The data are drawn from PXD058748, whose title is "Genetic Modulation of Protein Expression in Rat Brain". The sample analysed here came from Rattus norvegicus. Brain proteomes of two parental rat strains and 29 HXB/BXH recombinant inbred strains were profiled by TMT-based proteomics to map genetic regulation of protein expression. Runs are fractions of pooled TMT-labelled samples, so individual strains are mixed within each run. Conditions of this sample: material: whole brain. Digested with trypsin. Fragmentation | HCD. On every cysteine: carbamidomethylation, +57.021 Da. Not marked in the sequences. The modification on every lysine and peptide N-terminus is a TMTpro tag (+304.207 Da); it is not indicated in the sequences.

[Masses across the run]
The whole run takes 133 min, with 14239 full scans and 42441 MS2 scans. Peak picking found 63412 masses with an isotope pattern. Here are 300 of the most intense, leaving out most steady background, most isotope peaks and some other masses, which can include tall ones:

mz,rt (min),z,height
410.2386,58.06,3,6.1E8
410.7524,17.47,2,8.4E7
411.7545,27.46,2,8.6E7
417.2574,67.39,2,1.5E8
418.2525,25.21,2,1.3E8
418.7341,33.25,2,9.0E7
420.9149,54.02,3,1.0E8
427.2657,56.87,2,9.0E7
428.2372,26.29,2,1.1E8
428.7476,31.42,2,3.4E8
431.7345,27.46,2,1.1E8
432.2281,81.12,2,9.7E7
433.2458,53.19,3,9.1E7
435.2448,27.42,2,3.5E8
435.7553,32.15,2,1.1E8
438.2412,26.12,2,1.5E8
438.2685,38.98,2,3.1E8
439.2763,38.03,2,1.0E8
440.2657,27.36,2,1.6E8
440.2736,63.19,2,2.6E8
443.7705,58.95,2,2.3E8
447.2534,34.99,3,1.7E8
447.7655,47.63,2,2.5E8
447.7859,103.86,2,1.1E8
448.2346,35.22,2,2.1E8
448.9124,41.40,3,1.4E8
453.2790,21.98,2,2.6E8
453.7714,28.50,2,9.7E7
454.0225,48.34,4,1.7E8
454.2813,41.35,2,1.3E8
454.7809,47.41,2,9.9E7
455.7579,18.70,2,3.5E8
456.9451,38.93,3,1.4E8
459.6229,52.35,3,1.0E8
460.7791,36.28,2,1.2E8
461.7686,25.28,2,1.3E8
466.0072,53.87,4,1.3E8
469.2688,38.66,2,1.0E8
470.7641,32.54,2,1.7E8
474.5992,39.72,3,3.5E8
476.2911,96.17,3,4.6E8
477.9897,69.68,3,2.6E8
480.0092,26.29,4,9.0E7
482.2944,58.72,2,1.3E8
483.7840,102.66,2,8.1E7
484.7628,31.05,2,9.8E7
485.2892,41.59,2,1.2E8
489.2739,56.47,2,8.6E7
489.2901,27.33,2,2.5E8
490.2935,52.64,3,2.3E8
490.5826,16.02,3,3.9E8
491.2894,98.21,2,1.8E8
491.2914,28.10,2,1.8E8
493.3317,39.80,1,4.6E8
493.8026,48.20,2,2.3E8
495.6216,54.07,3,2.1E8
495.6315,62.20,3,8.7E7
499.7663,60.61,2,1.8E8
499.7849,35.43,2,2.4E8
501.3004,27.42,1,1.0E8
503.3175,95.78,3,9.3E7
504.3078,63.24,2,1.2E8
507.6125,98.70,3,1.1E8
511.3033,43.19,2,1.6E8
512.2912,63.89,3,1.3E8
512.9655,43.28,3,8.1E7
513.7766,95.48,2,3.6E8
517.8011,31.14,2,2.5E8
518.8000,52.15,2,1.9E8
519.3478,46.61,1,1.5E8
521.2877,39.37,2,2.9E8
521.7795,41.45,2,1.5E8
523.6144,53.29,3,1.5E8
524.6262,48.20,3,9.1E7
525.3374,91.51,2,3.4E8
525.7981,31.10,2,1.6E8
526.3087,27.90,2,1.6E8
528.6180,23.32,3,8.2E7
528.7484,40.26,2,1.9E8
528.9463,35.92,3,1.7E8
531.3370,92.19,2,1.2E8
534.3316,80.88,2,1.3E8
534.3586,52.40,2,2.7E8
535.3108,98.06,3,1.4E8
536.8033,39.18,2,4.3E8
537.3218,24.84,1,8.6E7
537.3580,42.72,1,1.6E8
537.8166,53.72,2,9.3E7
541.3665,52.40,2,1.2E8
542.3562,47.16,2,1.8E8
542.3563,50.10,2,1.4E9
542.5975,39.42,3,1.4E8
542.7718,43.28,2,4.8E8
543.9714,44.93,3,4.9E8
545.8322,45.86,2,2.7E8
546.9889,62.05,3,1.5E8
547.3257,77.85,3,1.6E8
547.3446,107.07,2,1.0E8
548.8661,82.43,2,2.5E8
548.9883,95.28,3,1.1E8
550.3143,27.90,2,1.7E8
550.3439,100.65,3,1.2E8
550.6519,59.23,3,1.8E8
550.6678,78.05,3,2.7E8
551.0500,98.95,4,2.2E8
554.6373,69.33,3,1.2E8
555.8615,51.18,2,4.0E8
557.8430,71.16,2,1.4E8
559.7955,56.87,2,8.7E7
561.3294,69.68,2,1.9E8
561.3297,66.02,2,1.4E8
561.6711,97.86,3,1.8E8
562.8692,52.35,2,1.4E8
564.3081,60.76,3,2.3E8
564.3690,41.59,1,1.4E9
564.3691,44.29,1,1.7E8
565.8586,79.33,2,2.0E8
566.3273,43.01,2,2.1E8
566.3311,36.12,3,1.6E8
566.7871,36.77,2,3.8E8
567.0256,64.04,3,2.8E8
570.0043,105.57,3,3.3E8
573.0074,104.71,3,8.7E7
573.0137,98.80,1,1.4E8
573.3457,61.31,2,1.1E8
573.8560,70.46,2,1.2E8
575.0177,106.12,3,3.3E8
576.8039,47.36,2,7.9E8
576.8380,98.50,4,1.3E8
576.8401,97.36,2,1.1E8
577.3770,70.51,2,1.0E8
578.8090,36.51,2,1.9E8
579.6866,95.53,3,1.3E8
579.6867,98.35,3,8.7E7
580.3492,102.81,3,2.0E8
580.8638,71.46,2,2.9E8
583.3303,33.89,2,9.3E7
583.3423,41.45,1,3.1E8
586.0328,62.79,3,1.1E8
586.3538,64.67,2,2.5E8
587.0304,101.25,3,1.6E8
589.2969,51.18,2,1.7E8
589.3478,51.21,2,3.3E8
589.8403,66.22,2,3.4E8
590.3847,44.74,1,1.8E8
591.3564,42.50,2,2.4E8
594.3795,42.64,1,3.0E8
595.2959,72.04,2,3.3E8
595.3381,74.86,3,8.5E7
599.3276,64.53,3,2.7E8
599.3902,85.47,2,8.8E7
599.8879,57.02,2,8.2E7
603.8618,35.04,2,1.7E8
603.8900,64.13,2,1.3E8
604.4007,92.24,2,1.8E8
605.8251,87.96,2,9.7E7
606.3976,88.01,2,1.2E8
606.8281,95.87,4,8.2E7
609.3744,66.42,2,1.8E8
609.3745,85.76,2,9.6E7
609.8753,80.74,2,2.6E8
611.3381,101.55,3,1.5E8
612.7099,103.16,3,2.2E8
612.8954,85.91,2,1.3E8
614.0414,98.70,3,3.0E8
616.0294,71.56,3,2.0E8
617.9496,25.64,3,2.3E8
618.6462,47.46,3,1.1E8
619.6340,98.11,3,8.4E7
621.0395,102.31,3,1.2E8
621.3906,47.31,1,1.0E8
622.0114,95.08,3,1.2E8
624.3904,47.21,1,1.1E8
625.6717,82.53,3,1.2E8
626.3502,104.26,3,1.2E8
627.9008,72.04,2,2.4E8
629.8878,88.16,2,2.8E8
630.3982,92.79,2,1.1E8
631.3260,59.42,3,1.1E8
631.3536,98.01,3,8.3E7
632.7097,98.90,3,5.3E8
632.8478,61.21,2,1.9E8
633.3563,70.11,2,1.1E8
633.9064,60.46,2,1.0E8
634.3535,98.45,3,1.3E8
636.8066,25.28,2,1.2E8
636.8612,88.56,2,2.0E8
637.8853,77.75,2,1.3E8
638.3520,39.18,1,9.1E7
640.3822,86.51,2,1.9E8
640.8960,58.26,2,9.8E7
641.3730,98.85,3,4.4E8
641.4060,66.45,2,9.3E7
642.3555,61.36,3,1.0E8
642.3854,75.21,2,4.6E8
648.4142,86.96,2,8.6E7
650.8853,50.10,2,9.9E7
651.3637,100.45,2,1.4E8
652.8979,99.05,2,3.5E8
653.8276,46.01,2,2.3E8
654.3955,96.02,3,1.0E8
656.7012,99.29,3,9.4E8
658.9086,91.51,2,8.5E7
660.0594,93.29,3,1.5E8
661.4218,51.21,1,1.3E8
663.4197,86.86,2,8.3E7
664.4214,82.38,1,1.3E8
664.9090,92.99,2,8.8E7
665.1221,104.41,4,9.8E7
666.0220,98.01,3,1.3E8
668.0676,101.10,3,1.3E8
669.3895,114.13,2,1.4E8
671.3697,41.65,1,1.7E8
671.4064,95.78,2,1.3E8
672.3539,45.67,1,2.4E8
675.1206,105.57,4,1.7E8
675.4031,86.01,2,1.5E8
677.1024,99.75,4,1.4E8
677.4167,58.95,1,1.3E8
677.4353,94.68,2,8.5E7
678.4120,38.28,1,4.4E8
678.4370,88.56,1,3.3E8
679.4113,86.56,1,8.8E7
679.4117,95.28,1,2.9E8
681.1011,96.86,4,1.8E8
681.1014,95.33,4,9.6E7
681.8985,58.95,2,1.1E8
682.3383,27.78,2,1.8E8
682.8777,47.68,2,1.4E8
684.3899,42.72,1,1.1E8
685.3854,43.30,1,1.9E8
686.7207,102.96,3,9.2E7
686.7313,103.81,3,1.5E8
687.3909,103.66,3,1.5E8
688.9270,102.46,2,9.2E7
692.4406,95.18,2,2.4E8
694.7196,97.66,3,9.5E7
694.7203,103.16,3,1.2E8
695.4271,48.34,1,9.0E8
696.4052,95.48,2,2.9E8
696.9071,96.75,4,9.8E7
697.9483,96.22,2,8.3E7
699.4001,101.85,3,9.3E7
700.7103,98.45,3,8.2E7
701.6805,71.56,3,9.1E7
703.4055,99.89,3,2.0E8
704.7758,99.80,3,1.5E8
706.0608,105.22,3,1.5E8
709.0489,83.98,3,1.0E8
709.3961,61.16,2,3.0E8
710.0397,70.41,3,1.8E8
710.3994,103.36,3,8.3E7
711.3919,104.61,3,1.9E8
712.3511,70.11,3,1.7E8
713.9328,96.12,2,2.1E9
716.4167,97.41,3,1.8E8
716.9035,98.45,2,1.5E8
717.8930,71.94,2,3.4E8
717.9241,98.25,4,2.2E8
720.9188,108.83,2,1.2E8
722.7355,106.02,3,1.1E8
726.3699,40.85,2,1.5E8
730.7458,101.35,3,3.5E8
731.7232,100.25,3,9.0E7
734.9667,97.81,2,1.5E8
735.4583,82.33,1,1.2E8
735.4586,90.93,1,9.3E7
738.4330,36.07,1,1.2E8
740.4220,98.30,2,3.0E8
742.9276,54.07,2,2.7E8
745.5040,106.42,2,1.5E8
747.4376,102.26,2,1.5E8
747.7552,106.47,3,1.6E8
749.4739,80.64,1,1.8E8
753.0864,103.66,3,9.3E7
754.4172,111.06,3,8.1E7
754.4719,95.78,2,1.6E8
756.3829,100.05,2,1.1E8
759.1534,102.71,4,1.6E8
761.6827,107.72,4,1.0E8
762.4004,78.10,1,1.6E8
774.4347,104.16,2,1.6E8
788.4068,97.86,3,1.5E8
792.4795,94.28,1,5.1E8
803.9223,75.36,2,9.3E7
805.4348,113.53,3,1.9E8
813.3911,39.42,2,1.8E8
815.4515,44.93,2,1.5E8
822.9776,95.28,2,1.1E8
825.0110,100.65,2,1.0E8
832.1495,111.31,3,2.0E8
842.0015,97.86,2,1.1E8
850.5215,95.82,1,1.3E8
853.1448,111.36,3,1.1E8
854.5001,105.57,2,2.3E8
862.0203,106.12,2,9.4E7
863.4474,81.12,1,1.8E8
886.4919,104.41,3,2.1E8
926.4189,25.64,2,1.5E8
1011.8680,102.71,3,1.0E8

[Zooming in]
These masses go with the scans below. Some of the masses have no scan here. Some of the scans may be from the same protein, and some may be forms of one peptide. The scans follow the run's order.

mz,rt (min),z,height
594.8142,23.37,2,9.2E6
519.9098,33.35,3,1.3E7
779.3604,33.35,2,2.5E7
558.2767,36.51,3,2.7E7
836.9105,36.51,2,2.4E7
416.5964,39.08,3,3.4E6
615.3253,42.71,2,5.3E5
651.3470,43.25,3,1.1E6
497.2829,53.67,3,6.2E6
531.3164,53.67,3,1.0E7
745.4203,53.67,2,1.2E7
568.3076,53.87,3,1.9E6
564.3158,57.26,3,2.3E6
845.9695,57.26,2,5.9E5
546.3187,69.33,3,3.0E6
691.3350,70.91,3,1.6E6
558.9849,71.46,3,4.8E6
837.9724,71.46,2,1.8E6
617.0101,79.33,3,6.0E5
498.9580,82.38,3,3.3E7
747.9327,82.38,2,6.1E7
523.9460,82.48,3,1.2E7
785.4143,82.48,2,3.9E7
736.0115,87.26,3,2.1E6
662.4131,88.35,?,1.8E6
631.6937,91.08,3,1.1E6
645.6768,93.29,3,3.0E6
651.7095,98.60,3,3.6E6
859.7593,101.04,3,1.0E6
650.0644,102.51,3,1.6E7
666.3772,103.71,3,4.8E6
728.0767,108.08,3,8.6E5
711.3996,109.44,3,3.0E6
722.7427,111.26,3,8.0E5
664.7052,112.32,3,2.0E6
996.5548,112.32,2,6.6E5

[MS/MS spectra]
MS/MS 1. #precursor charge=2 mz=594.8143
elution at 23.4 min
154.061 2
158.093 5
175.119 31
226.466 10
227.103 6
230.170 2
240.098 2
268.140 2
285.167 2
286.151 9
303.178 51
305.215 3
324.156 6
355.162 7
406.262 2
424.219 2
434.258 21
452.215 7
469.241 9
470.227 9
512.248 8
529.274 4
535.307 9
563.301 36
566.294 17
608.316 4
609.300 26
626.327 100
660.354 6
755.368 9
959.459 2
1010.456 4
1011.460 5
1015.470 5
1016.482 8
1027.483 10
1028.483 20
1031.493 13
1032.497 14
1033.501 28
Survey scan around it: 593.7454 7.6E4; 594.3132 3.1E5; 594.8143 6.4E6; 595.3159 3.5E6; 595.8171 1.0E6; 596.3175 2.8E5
Matched peaks:
175.119: y1
303.178: y2
529.274: y4
626.327: y5
755.368: y6
434.258: b1
563.301: b2
660.354: b3
158.093: y1-NH3
285.167: y2-H2O
286.151: y2-NH3
512.248: y4-NH3
608.316: y5-H2O
609.300: y5-NH3
406.262: a1
535.307: a2
227.103: int. EP
324.156: int. EPP
355.162: int. PEQ
452.215: int. PPEQ
305.215: intact tag
Suggested sequence: EEPPEQR (98%)

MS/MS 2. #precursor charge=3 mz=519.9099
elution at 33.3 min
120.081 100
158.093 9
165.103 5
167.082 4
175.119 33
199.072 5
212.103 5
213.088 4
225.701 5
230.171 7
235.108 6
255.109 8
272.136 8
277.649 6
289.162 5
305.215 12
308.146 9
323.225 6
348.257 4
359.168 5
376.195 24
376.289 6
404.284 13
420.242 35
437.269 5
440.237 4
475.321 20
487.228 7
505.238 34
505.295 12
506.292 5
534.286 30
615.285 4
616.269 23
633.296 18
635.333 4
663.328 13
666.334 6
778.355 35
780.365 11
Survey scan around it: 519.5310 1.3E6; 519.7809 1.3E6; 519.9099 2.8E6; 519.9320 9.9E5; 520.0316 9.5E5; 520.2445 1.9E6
Matched peaks:
175.119: y1
289.162: y2
376.195: y3
505.238: y4
633.296: y5
780.365: y6
420.242: b1
534.286: b2
663.328: b3
778.355: b4
158.093: y1-NH3
272.136: y2-NH3
359.168: y3-NH3
487.228: y4-H2O
615.285: y5-H2O
616.269: y5-NH3
308.146: y5-H2O^2
506.292: a2
635.333: a3
120.081: immonium F
305.215: intact tag
Suggested sequence: DNEDFQESNR (99%)

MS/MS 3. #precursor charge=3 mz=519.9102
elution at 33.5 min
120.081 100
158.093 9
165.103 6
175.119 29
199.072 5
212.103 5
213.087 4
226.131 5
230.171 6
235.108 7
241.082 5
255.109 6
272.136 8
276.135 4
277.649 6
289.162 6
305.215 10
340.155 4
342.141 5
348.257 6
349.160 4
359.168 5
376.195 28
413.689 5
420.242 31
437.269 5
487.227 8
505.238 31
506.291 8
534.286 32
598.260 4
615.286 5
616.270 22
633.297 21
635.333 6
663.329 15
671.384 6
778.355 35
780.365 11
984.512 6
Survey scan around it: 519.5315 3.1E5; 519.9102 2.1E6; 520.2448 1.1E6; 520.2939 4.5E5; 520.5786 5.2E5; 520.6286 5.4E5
Same precursor as scan 2 and at about the same time. The peaks in common include that scan's b3, b4, y1, y2, y3, y4, y5 and y6.
Matched peaks:
175.119: y1
289.162: y2
376.195: y3
505.238: y4
633.297: y5
780.365: y6
420.242: b1
534.286: b2
663.329: b3
778.355: b4
158.093: y1-NH3
272.136: y2-NH3
359.168: y3-NH3
487.227: y4-H2O
615.286: y5-H2O
616.270: y5-NH3
506.291: a2
635.333: a3
276.135: int. FQ
120.081: immonium F
305.215: intact tag
Suggested sequence: DNEDFQESNR (99%)

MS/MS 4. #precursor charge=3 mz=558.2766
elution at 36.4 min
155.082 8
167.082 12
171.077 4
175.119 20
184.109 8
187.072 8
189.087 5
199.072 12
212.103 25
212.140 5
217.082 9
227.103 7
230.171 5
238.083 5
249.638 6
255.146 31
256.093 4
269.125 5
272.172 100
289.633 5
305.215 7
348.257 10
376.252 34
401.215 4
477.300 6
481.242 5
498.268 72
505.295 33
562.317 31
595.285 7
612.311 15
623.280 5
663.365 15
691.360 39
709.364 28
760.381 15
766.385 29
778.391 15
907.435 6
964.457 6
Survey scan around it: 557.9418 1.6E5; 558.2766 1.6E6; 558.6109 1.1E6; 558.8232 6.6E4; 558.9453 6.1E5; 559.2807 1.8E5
Matched peaks:
175.119: y1
272.172: y2
401.215: y3
498.268: y4
249.638: y4^2
612.311: y5
709.364: y6
766.385: y7
376.252: b1
505.295: b2
562.317: b3
691.360: b4
778.391: b5
907.435: b6
964.457: b7
255.146: y2-NH3
481.242: y4-NH3
595.285: y5-NH3
760.381: b5-H2O
348.257: a1
477.300: a2
663.365: a4
155.082: int. GP
184.109: int. PN-CO
187.072: int. EG
189.087: int. ES-CO
199.072: int. ES-H2O
212.103: int. PN
217.082: int. ES
227.103: int. PE
269.125: int. GPN
305.215: intact tag
Suggested sequence: AEGESEGPNPEPR (99%)

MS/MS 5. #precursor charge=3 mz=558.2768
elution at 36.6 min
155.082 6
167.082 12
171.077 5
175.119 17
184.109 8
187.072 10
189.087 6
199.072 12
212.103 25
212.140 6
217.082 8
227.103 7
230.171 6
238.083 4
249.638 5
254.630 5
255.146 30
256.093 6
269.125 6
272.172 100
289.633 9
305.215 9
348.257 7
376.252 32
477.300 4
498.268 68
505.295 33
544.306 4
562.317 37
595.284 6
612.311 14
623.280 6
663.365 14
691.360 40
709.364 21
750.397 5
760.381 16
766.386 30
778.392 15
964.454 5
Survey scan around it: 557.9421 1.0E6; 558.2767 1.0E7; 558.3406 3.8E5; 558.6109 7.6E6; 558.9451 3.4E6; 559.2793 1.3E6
The same precursor as scan 4 and at about the same time. Shared peaks include that scan's b7, y1, y2, y4, y4^2, y5, y6 and y7.
Matched peaks:
175.119: y1
272.172: y2
498.268: y4
249.638: y4^2
612.311: y5
709.364: y6
766.386: y7
376.252: b1
505.295: b2
562.317: b3
691.360: b4
778.392: b5
964.454: b7
255.146: y2-NH3
595.284: y5-NH3
544.306: b3-H2O
760.381: b5-H2O
348.257: a1
477.300: a2
663.365: a4
750.397: a5
155.082: int. GP
184.109: int. PN-CO
187.072: int. EG
189.087: int. ES-CO
199.072: int. ES-H2O
212.103: int. PN
217.082: int. ES
227.103: int. PE
269.125: int. GPN
305.215: intact tag
Suggested sequence: AEGESEGPNPEPR (99%)

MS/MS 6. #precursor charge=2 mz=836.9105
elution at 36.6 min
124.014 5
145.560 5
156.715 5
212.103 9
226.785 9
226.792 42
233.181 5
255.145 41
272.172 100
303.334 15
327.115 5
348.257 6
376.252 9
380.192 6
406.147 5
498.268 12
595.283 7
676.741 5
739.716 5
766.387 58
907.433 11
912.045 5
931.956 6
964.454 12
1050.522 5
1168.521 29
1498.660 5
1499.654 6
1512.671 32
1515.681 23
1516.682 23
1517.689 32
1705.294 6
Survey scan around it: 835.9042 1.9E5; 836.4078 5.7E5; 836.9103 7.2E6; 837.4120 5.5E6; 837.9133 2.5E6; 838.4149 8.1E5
Same neutral mass as scan 4, in a different charge state and at about the same time. Recurring here: scan 4's b1, b6, b7, y2, y4 and y7.
Matched peaks:
272.172: y2
498.268: y4
766.387: y7
1168.521: y11
376.252: b1
907.433: b6
964.454: b7
255.145: y2-NH3
595.283: y5-NH3
348.257: a1
212.103: int. PN
Suggested sequence: AEGESEGPNPEPR (99%)

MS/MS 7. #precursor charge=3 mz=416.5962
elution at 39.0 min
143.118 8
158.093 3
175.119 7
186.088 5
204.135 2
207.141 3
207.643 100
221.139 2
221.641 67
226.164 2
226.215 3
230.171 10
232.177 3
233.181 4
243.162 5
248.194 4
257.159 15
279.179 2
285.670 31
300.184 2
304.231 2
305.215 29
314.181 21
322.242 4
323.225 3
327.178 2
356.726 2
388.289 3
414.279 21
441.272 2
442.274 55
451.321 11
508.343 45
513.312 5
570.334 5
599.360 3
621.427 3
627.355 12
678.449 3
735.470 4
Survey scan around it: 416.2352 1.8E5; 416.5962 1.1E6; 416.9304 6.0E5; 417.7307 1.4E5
Matched peaks:
451.321: y1
226.164: y1^2
508.343: y2
621.427: y3
678.449: y4
735.470: y5
442.274: b1
221.641: b1^2
513.312: b2
257.159: b2^2
570.334: b3
285.670: b3^2
627.355: b4
314.181: b4^2
414.279: a1
599.360: a4
186.088: int. AGG
305.215: intact tag
Suggested sequence: HAGGLGK (99%)

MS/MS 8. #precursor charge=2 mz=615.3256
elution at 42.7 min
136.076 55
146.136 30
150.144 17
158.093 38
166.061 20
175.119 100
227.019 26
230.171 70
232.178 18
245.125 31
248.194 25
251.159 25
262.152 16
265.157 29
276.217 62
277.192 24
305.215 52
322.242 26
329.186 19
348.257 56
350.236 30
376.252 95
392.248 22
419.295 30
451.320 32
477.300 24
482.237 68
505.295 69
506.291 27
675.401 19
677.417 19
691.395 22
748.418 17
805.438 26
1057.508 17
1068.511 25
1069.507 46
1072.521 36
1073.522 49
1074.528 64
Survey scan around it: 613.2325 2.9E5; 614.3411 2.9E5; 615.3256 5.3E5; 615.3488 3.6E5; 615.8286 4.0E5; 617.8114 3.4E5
Matched peaks:
175.119: y1
262.152: y2
482.237: y4
506.291: b2
748.418: b4
805.438: b5
158.093: y1-NH3
245.125: y2-NH3
136.076: immonium Y
305.215: intact tag
Suggested sequence: NSLEGYSR (99%)

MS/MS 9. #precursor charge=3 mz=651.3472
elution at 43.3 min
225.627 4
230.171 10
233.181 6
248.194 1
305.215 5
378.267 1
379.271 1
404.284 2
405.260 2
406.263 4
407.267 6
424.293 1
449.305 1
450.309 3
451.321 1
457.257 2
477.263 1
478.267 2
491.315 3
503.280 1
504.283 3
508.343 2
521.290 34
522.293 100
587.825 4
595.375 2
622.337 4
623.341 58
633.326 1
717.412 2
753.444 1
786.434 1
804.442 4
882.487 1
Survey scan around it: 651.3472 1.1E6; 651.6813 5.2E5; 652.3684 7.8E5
Matched peaks:
451.321: y1
508.343: y2
595.375: y3
753.444: y5
882.487: y6
404.284: b1
491.315: b2
717.412: b4
804.442: b5
786.434: b5-H2O
305.215: intact tag
Suggested sequence: VSPESHEEGTSGK (90%)

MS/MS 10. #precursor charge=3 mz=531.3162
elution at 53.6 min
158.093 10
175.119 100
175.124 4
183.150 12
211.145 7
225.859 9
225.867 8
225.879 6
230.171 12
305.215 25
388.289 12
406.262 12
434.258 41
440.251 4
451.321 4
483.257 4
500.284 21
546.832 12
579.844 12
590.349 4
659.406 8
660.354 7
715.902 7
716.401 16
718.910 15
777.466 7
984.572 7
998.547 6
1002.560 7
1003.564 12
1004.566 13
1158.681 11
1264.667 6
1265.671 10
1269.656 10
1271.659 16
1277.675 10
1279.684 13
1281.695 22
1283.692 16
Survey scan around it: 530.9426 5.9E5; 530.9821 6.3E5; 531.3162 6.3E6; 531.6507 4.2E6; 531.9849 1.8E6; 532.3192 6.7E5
Matched peaks:
175.119: y1
500.284: y4
1158.681: y7
579.844: y7^2
434.258: b1
660.354: b3
546.832: b4^2
158.093: y1-NH3
483.257: y4-NH3
406.262: a1
183.150: int. PI-CO
211.145: int. PI
659.406: int. PEK
984.572: int. PEKPID
305.215: intact tag
Suggested sequence: EPEKPIDR (65%); alternatively none of these (35%)

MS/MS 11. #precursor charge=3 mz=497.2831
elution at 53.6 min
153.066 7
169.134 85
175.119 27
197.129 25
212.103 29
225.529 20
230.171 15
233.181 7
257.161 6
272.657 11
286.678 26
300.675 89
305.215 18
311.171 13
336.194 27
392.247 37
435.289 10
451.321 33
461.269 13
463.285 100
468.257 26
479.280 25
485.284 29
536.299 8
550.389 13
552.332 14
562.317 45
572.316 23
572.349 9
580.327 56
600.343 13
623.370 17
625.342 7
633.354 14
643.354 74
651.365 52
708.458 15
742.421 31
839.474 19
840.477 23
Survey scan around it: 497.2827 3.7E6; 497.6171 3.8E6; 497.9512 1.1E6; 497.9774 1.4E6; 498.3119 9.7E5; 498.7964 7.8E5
Matched peaks:
175.119: y1
485.284: y4
572.316: y5
643.354: y6
742.421: y7
839.474: y8
392.247: b1
479.280: b2
580.327: b3
651.365: b4
257.161: y2-NH3
468.257: y4-NH3
625.342: y6-H2O
461.269: b2-H2O
562.317: b3-H2O
633.354: b4-H2O
552.332: a3
623.370: a4
169.134: int. PV-CO
197.129: int. PV
212.103: int. PN
311.171: int. PNV
305.215: intact tag
Suggested sequence: SSTAPVASPNVR (99%)

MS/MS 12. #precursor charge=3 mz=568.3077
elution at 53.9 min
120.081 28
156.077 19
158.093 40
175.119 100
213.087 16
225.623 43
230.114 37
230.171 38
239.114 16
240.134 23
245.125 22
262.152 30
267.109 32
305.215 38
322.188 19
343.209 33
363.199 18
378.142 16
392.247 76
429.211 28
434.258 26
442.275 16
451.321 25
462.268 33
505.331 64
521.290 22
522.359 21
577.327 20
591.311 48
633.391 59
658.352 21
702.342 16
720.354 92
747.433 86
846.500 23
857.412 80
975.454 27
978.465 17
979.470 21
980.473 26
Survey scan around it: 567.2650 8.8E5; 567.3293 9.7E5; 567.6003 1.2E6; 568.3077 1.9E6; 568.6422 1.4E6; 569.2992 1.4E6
Matched peaks:
175.119: y1
262.152: y2
363.199: y3
462.268: y4
591.311: y5
720.354: y6
857.412: y7
429.211: y7^2
392.247: b1
505.331: b2
633.391: b3
747.433: b4
846.500: b5
158.093: y1-NH3
245.125: y2-NH3
702.342: y6-H2O
239.114: int. HE-CO
267.109: int. HE
305.215: intact tag
Suggested sequence: SLQNVHEEVTSR (99%)

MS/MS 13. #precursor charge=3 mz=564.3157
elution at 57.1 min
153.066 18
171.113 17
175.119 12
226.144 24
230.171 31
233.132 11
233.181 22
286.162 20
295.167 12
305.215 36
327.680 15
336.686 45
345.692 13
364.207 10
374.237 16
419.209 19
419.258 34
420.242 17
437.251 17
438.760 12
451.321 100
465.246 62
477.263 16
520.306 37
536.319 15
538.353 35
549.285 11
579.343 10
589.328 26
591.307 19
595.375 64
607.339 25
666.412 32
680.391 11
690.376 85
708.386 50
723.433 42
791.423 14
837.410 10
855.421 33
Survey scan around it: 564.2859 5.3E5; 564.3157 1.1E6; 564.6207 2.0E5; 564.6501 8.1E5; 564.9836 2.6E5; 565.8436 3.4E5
Matched peaks:
451.321: y1
538.353: y2
595.375: y3
666.412: y4
723.433: y5
419.258: b1
520.306: b2
607.339: b3
708.386: b4
855.421: b5
589.328: b3-H2O
690.376: b4-H2O
791.423: b5-CH4SO
837.410: b5-H2O
579.343: a3
680.391: a4
171.113: int. IG
305.215: intact tag
Suggested sequence: NTSTM(+15.99)IGAGSK (99%)

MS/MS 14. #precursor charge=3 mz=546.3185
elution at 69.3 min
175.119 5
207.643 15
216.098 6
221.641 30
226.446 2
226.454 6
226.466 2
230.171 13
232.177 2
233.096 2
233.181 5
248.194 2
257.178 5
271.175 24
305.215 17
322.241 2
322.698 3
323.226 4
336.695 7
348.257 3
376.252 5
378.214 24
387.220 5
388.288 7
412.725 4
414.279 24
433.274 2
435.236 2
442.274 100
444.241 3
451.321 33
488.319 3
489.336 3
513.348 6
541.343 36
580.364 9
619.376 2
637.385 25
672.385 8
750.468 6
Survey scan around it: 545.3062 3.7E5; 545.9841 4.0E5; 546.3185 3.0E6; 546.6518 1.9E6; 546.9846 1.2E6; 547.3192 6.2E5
Matched peaks:
451.321: y1
580.364: y2
637.385: y3
750.468: y4
442.274: b1
221.641: b1^2
541.343: b2
271.175: b2^2
672.385: b3
336.695: b3^2
387.220: b4^2
444.241: b5^2
619.376: y3-H2O
378.214: b4-H2O^2
435.236: b5-H2O^2
414.279: a1
513.348: a2
216.098: int. TN
233.096: int. MT
305.215: intact tag
Suggested sequence: HVMTNLGEK (99%)

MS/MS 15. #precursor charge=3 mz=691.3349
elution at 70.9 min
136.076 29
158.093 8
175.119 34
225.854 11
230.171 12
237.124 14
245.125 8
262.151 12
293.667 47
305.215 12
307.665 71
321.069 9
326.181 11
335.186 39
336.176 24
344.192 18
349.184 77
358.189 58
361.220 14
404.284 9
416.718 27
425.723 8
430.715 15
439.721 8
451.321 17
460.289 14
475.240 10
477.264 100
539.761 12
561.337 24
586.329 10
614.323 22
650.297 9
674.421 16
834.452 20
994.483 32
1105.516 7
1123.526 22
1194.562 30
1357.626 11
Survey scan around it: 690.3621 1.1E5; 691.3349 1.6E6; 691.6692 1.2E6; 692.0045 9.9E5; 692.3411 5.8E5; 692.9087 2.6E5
Matched peaks:
175.119: y1
262.151: y2
361.220: y3
460.289: y4
561.337: y5
674.421: y6
834.452: y7
994.483: y8
1123.526: y9
1194.562: y10
1357.626: y11
477.264: b2
614.323: b3
307.665: b3^2
358.189: b4^2
439.721: b5^2
475.240: b6^2
539.761: b7^2
158.093: y1-NH3
245.125: y2-NH3
344.192: y3-NH3
1105.516: y9-H2O
349.184: b4-H2O^2
430.715: b5-H2O^2
586.329: a3
321.069: int. CC
136.076: immonium Y
305.215: intact tag
Suggested sequence: GDHTYAECCLTVVSR (99%)

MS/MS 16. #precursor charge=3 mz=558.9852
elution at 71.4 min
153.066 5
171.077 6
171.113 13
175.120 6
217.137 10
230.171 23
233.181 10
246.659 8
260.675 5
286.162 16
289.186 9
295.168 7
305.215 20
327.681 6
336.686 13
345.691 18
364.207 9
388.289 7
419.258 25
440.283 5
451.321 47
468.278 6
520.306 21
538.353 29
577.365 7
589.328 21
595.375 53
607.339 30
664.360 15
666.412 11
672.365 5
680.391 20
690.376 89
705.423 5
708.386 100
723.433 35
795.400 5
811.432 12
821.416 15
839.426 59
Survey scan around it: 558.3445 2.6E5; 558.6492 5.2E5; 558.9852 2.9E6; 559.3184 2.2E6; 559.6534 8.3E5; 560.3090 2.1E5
Relative to scan 13, the neutral mass is about 15.99 Da lighter. Recurring here: scan 13's b2, b3, b4, y1, y2, y3, y4 and y5. Shifted by that mass: that scan's b5 to 839.426.
Matched peaks:
451.321: y1
538.353: y2
595.375: y3
666.412: y4
723.433: y5
419.258: b1
520.306: b2
607.339: b3
708.386: b4
839.426: b5
260.675: y2-H2O^2
577.365: y3-H2O
289.186: y3-H2O^2
705.423: y5-H2O
589.328: b3-H2O
690.376: b4-H2O
821.416: b5-H2O
680.391: a4
811.432: a5
171.113: int. IG
305.215: intact tag
Suggested sequence: NTSTMIGAGSK (99%)

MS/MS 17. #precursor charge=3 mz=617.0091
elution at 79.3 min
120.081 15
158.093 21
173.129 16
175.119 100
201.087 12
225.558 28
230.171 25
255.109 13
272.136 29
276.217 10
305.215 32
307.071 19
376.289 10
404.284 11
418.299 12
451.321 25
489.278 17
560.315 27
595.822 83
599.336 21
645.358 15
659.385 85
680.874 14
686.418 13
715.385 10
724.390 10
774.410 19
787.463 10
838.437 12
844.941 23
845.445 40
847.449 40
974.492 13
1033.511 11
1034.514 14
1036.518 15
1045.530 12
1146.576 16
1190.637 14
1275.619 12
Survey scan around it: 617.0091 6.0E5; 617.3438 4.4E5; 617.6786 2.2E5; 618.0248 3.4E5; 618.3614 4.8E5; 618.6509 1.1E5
Matched peaks:
175.119: y1
489.278: y4
560.315: y5
659.385: y6
774.410: y7
845.445: y8
974.492: y9
1045.530: y10
1146.576: y11
1275.619: y12
418.299: b1
1190.637: b8
595.822: b8^2
645.358: b9^2
680.874: b10^2
724.390: b11^2
158.093: y1-NH3
272.136: y2-NH3
686.418: b3-NH3
787.463: b4-NH3
715.385: b11-H2O^2
201.087: int. AE
305.215: intact tag
Suggested sequence: LRETAEADVASLNR (99%)

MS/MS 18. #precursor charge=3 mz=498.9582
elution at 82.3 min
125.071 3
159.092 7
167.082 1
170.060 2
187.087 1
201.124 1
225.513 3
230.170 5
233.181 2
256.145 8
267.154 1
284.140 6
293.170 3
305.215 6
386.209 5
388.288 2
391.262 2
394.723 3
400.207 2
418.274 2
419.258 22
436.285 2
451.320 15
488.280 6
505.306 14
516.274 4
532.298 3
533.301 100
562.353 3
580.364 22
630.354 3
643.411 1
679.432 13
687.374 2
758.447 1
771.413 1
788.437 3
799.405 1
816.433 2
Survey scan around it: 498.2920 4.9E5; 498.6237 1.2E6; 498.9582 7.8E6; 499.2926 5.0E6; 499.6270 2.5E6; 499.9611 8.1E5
Matched peaks:
451.320: y1
580.364: y2
679.432: y3
419.258: b1
533.301: b2
630.354: b3
816.433: b4
562.353: y2-H2O
516.274: b2-NH3
799.405: b4-NH3
391.262: a1
505.306: a2
788.437: a4
256.145: int. PW-CO
284.140: int. PW
159.092: immonium W
305.215: intact tag
Suggested sequence: NNPWVEK (98%)

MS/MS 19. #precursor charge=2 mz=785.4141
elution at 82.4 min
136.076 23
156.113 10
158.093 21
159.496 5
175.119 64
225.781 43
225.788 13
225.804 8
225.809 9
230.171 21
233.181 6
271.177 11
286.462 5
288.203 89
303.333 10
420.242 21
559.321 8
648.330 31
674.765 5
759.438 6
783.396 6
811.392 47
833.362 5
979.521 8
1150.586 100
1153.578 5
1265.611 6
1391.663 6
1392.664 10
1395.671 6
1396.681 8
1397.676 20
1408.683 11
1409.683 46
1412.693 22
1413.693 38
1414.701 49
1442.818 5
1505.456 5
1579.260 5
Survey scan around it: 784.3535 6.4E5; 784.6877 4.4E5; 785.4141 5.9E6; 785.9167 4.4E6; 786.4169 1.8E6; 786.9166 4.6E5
Matched peaks:
175.119: y1
288.203: y2
559.321: y5
759.438: y7
979.521: y9
1150.586: y11
420.242: b1
648.330: b4
811.392: b5
1153.578: b9
158.093: y1-NH3
271.177: y2-NH3
783.396: a5
136.076: immonium Y
Suggested sequence: DGNGYISAAELR (99%)

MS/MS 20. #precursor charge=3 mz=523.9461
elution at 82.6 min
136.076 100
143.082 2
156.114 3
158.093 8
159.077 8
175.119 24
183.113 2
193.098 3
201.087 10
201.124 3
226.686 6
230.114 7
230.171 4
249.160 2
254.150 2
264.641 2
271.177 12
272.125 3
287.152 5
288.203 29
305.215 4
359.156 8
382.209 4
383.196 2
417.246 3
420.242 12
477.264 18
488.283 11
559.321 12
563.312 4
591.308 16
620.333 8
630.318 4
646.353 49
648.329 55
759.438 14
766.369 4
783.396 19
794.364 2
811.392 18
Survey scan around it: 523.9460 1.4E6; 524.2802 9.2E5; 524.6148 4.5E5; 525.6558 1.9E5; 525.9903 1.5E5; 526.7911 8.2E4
The same neutral mass as scan 19, in a different charge state and at about the same time. Shared peaks include scan 19's b1, b4, b5, y1, y2, y5 and y7.
Matched peaks:
175.119: y1
288.203: y2
417.246: y3
488.283: y4
559.321: y5
646.353: y6
759.438: y7
420.242: b1
477.264: b2
591.308: b3
648.329: b4
811.392: b5
158.093: y1-NH3
271.177: y2-NH3
630.318: b4-H2O
794.364: b5-NH3
563.312: a3
620.333: a4
783.396: a5
143.082: int. AA
159.077: int. SA
183.113: int. IS-H2O
201.087: int. AE
201.124: int. IS
230.114: int. SAA
272.125: int. AAE
359.156: int. SAAE
136.076: immonium Y
305.215: intact tag
Suggested sequence: DGNGYISAAELR (99%)

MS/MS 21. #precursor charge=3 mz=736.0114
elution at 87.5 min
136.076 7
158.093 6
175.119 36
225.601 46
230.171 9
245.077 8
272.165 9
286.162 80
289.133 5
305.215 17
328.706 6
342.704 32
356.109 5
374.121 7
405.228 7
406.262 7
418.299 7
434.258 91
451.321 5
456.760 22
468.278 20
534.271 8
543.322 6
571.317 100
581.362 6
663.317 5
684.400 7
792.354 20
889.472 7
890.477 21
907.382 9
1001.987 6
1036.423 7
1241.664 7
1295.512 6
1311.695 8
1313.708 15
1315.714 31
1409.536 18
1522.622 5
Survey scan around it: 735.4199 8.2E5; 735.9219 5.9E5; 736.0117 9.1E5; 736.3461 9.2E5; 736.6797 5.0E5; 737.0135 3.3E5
Matched peaks:
175.119: y1
405.228: y3
534.271: y4
663.317: y5
792.354: y6
907.382: y7
1036.423: y8
1409.536: y11
1522.622: y12
434.258: b1
571.317: b2
286.162: b2^2
684.400: b3
342.704: b3^2
456.760: b5^2
158.093: y1-NH3
289.133: y2-NH3
406.262: a1
543.322: a2
245.077: int. DE
356.109: int. DEE-H2O
374.121: int. DEE
305.215: intact tag
Suggested sequence: EHLLDEEEDEEEVMR (99%)

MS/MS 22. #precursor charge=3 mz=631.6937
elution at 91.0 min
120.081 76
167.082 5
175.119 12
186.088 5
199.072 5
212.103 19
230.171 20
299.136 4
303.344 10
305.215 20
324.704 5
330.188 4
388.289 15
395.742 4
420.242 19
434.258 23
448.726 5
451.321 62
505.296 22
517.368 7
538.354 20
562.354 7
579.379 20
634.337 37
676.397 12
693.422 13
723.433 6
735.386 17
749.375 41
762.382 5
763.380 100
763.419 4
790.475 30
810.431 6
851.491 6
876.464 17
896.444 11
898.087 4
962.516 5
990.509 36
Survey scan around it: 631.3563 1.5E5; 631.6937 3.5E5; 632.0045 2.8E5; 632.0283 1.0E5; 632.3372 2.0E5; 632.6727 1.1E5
Matched peaks:
451.321: y1
579.379: y2
693.422: y3
790.475: y4
395.742: y4^2
434.258: b1
505.296: b2
634.337: b3
763.380: b4
876.464: b5
990.509: b6
562.354: y2-NH3
676.397: y3-NH3
735.386: a4
962.516: a6
212.103: int. PN
305.215: intact tag
Suggested sequence: EAEEINLPNQK (99%)

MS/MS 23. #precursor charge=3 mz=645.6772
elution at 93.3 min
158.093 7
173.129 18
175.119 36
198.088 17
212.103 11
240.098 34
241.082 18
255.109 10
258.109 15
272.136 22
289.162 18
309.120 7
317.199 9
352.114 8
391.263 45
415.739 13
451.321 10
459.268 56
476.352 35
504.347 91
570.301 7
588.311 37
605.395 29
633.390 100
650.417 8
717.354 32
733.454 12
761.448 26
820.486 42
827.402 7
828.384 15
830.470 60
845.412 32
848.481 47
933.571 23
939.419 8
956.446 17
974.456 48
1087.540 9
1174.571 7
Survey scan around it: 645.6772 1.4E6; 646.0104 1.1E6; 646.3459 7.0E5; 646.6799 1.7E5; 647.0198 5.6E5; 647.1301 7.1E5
Matched peaks:
175.119: y1
1174.571: y11
633.390: b3
761.448: b4
158.093: y1-NH3
605.395: a3
733.454: a4
Suggested sequence: IQSQTVGQGSDAHFR (40%); alternatively none of these (60%)

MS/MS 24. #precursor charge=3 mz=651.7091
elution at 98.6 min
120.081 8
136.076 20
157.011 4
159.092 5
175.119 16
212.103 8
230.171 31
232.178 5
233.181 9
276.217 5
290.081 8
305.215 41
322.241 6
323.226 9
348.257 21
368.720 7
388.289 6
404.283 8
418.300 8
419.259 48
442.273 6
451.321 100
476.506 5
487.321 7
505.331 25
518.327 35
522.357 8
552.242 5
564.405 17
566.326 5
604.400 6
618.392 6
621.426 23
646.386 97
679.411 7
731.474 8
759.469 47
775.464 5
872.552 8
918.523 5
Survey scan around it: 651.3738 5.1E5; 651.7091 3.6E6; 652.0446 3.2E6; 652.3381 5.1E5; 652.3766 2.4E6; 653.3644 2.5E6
Matched peaks:
451.321: y1
564.405: y2
621.426: y3
419.259: b1
518.327: b2
646.386: b3
759.469: b4
872.552: b5
604.400: y3-NH3
775.464: y5-NH3
618.392: a3
731.474: a4
290.081: int. CE
305.215: intact tag
Suggested sequence: NVQLICEGNGLK (99%)

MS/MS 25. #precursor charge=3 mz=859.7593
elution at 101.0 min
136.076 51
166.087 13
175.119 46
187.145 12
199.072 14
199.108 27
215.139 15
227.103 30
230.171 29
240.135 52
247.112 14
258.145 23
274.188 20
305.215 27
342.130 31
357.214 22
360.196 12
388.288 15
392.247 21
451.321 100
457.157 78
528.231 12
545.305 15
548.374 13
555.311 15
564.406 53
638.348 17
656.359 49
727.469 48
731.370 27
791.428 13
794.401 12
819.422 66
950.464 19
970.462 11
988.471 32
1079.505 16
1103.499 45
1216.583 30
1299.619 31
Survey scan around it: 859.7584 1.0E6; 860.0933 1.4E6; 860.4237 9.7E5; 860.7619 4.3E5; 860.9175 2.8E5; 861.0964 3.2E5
Matched peaks:
451.321: y1
564.406: y2
727.469: y3
392.247: b1
555.311: b2
656.359: b3
819.422: b4
950.464: b5
1079.505: b6
638.348: b3-H2O
791.428: a4
199.108: int. EP-CO
227.103: int. EP
342.130: int. PED
457.157: int. PEDD
136.076: immonium Y
305.215: intact tag
Suggested sequence: SYTYMESEPEDDVYLK (99%)

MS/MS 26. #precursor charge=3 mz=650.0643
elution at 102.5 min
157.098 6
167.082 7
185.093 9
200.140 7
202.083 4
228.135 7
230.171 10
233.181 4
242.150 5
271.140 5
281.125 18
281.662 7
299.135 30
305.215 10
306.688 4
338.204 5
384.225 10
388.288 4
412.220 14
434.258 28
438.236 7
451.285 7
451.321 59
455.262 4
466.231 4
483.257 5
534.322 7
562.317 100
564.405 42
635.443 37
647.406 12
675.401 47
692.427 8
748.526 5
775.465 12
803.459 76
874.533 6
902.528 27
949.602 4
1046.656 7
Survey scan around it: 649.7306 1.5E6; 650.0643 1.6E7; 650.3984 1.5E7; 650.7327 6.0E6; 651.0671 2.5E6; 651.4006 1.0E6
Matched peaks:
451.321: y1
564.405: y2
635.443: y3
748.526: y4
949.602: y6
1046.656: y7
434.258: b1
562.317: b2
675.401: b3
803.459: b4
902.528: b5
534.322: a2
647.406: a3
775.465: a4
874.533: a5
157.098: int. PS-CO
167.082: int. PS-H2O
185.093: int. PS
200.140: int. QV-CO
202.083: int. SN
228.135: int. QV
242.150: int. QI
281.125: int. PSN-H2O
299.135: int. PSN
412.220: int. QVPS
483.257: int. PSNLA
305.215: intact tag
Suggested sequence: EQIQVPSNLALK (99%)

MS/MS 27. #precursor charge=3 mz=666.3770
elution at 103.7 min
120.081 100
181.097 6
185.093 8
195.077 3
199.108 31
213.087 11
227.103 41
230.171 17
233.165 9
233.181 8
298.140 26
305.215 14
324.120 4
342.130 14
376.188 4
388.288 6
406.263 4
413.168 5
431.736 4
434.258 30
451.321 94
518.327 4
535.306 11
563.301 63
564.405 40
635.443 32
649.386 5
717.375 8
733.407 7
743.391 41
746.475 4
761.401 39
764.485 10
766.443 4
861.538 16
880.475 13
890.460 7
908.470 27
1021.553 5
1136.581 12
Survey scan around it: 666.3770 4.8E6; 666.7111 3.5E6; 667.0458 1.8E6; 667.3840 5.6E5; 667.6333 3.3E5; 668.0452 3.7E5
Matched peaks:
451.321: y1
564.405: y2
635.443: y3
764.485: y4
861.538: y5
434.258: b1
563.301: b2
761.401: b4
908.470: b5
1021.553: b6
1136.581: b7
746.475: y4-H2O
743.391: b4-H2O
890.460: b5-H2O
406.263: a1
535.306: a2
733.407: a4
880.475: a5
181.097: int. PT-H2O
185.093: int. DP-CO
199.108: int. PT
213.087: int. DP
227.103: int. EP
298.140: int. PEA
324.120: int. DPE-H2O
342.130: int. DPE
376.188: int. FID
413.168: int. DPEA
120.081: immonium F
305.215: intact tag
Suggested sequence: EEPTFIDPEAIK (99%)

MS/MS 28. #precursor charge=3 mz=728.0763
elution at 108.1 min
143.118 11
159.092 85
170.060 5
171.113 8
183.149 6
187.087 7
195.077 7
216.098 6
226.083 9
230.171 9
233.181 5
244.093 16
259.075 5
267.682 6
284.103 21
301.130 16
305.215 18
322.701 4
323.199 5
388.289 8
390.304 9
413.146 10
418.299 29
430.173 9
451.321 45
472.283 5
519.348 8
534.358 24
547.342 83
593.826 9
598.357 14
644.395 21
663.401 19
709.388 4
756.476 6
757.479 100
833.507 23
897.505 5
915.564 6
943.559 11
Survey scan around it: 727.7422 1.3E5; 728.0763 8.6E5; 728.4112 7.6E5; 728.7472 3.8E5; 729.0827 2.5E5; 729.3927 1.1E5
Matched peaks:
451.321: y1
598.357: y2
897.505: y5
418.299: b1
547.342: b2
644.395: b3
757.479: b4
943.559: b5
534.358: y2-CH4SO
663.401: y3-CH4SO
709.388: y3-H2O
833.507: y5-CH4SO
390.304: a1
519.348: a2
915.564: a5
143.118: int. GL-CO
171.113: int. GL
216.098: int. NE-CO
226.083: int. NE-H2O
244.093: int. NE
301.130: int. WN
430.173: int. WNE
159.092: immonium W
305.215: intact tag
Suggested sequence: LEPIWNEVGLEM(+15.99)K (99%)

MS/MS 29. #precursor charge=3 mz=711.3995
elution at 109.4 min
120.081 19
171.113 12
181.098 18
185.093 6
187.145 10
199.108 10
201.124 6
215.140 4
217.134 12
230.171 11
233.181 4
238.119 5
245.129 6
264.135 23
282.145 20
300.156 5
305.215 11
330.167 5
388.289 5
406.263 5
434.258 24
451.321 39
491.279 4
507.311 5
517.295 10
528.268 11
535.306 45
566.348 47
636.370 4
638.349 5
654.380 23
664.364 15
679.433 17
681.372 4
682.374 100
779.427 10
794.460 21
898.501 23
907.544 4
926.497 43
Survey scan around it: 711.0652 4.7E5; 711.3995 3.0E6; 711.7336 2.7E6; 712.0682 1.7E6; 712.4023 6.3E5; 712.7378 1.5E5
Matched peaks:
451.321: y1
566.348: y2
679.433: y3
794.460: y4
907.544: y5
434.258: b1
535.306: b2
682.374: b3
779.427: b4
926.497: b5
517.295: b2-H2O
664.364: b3-H2O
406.263: a1
507.311: a2
654.380: a3
898.501: a5
171.113: int. PT-CO
181.098: int. PT-H2O
187.145: int. TL-CO
199.108: int. PT
215.140: int. TL
217.134: int. FP-CO
245.129: int. FP
282.145: int. PTT-H2O
300.156: int. PTT
330.167: int. TLD
528.268: int. PTTLD
120.081: immonium F
305.215: intact tag
Suggested sequence: ETFPFPTTLDIDK (99%)

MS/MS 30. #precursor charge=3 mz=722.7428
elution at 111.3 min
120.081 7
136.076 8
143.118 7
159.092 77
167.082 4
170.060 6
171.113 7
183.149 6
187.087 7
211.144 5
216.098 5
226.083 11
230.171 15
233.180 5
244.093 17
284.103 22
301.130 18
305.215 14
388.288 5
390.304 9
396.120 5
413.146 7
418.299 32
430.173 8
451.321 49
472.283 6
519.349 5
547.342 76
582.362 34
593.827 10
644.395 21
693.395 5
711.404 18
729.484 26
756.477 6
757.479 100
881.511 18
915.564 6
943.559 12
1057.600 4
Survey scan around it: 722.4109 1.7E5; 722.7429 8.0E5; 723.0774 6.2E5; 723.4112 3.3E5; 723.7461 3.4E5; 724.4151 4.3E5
Against scan 28, the neutral mass is about 16.00 Da lighter. Recurring here: scan 28's b1, b2, b3, b4, b5 and y1. Moved by the same mass: that scan's y2 to 582.362, y5 to 881.511.
Matched peaks:
451.321: y1
582.362: y2
711.404: y3
881.511: y5
418.299: b1
547.342: b2
644.395: b3
757.479: b4
943.559: b5
1057.600: b6
693.395: y3-H2O
390.304: a1
519.349: a2
729.484: a4
915.564: a5
143.118: int. GL-CO
171.113: int. GL
183.149: int. PI-CO
211.144: int. PI
216.098: int. NE-CO
226.083: int. NE-H2O
244.093: int. NE
301.130: int. WN
430.173: int. WNE
159.092: immonium W
305.215: intact tag
Suggested sequence: LEPIWNEVGLEMK (99%)

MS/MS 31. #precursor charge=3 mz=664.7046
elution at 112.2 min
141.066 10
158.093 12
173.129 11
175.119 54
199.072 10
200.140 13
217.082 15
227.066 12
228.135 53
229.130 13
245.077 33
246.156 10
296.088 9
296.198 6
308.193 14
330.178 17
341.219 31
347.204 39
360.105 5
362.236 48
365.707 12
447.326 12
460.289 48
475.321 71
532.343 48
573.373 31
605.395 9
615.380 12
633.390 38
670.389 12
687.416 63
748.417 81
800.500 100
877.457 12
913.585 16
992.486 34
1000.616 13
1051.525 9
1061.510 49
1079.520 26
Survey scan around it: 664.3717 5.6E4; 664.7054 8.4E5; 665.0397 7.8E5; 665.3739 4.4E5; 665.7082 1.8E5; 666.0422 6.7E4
Matched peaks:
175.119: y1
246.156: y2
347.204: y3
460.289: y4
573.373: y5
687.416: y6
800.500: y7
913.585: y8
1000.616: y9
362.236: b1
475.321: b2
532.343: b3
633.390: b4
748.417: b5
877.457: b6
992.486: b7
1079.520: b8
158.093: y1-NH3
229.130: y2-NH3
330.178: y3-NH3
670.389: y6-NH3
615.380: b4-H2O
1061.510: b8-H2O
447.326: a2
605.395: a4
1051.525: a8
199.072: int. TD-H2O
200.140: int. LN-CO
217.082: int. TD
227.066: int. DE-H2O
228.135: int. LN
245.077: int. DE
341.219: int. ILN
360.105: int. DED
Suggested sequence: GLGTDEDSILNLLTAR (99%)

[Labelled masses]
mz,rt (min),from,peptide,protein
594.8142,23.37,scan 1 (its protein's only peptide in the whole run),EEPPEQR,Pithd1 (rests on one peptide)
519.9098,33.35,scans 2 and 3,DNEDFQESNR,Cp
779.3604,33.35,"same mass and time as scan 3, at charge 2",DNEDFQESNR,Cp
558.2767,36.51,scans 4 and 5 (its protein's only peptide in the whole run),AEGESEGPNPEPR,Srsf4 (rests on one peptide)
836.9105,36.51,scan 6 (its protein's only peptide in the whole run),AEGESEGPNPEPR,Srsf4 (rests on one peptide)
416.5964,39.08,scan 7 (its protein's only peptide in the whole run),HAGGLGK,Ddr1 (rests on one peptide)
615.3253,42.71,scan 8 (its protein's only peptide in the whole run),NSLEGYSR,Rbm15b (rests on one peptide)
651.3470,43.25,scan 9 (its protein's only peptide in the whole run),VSPESHEEGTSGK,Lpcat2 (rests on one peptide)
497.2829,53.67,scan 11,SSTAPVASPNVR,Pc
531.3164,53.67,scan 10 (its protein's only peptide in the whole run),EPEKPIDR (uncertain),"Sap18, if the peptide is right (rests on one peptide)"
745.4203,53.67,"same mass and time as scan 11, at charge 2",SSTAPVASPNVR,Pc
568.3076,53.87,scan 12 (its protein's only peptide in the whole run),SLQNVHEEVTSR,As3mt (rests on one peptide)
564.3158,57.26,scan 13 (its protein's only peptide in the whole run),NTSTM(+15.99)IGAGSK,Pak1 (rests on one peptide)
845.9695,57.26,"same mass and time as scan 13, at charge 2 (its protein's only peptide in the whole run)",NTSTM(+15.99)IGAGSK,Pak1 (rests on one peptide)
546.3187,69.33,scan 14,HVMTNLGEK,Calm1
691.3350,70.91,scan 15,GDHTYAECCLTVVSR,Pitpnm1
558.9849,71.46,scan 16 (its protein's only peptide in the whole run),NTSTMIGAGSK,Pak1 (rests on one peptide)
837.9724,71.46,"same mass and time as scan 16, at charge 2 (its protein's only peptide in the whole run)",NTSTMIGAGSK,Pak1 (rests on one peptide)
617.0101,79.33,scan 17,LRETAEADVASLNR,Tpm1 (or a close relative)
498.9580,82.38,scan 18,NNPWVEK,Gng13
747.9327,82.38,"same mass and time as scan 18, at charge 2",NNPWVEK,Gng13
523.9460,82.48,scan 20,DGNGYISAAELR,Calm1
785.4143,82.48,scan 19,DGNGYISAAELR,Calm1
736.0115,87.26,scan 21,EHLLDEEEDEEEVMR,Wdr7
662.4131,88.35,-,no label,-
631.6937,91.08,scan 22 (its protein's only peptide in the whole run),EAEEINLPNQK,Zdbf2 (rests on one peptide)
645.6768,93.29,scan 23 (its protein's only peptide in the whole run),IQSQTVGQGSDAHFR (only a guess),"Ttn, if the peptide is right (rests on one peptide)"
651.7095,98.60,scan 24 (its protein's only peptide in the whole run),NVQLICEGNGLK,Kifap3 (rests on one peptide)
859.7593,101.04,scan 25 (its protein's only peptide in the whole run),SYTYMESEPEDDVYLK,Mrpl1 (rests on one peptide)
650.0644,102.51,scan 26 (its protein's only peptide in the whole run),EQIQVPSNLALK,Rab33a (rests on one peptide)
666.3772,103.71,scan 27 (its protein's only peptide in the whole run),EEPTFIDPEAIK,Gsg1l (rests on one peptide)
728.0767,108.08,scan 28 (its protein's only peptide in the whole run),LEPIWNEVGLEM(+15.99)K,Tmx3 (rests on one peptide)
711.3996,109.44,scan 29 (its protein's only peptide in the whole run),ETFPFPTTLDIDK,C9h2orf88 (rests on one peptide)
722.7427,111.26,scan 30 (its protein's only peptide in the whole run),LEPIWNEVGLEMK,Tmx3 (rests on one peptide)
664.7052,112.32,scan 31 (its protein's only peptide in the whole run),GLGTDEDSILNLLTAR,Anxa5 (rests on one peptide)
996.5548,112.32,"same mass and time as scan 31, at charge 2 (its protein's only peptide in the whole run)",GLGTDEDSILNLLTAR,Anxa5 (rests on one peptide)

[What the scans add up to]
- Scans 14, 19 and 20: 2 peptides of Calmodulin-1 (Calm1, P0DP29). These scans cover residues 96-116 of its 149 residues.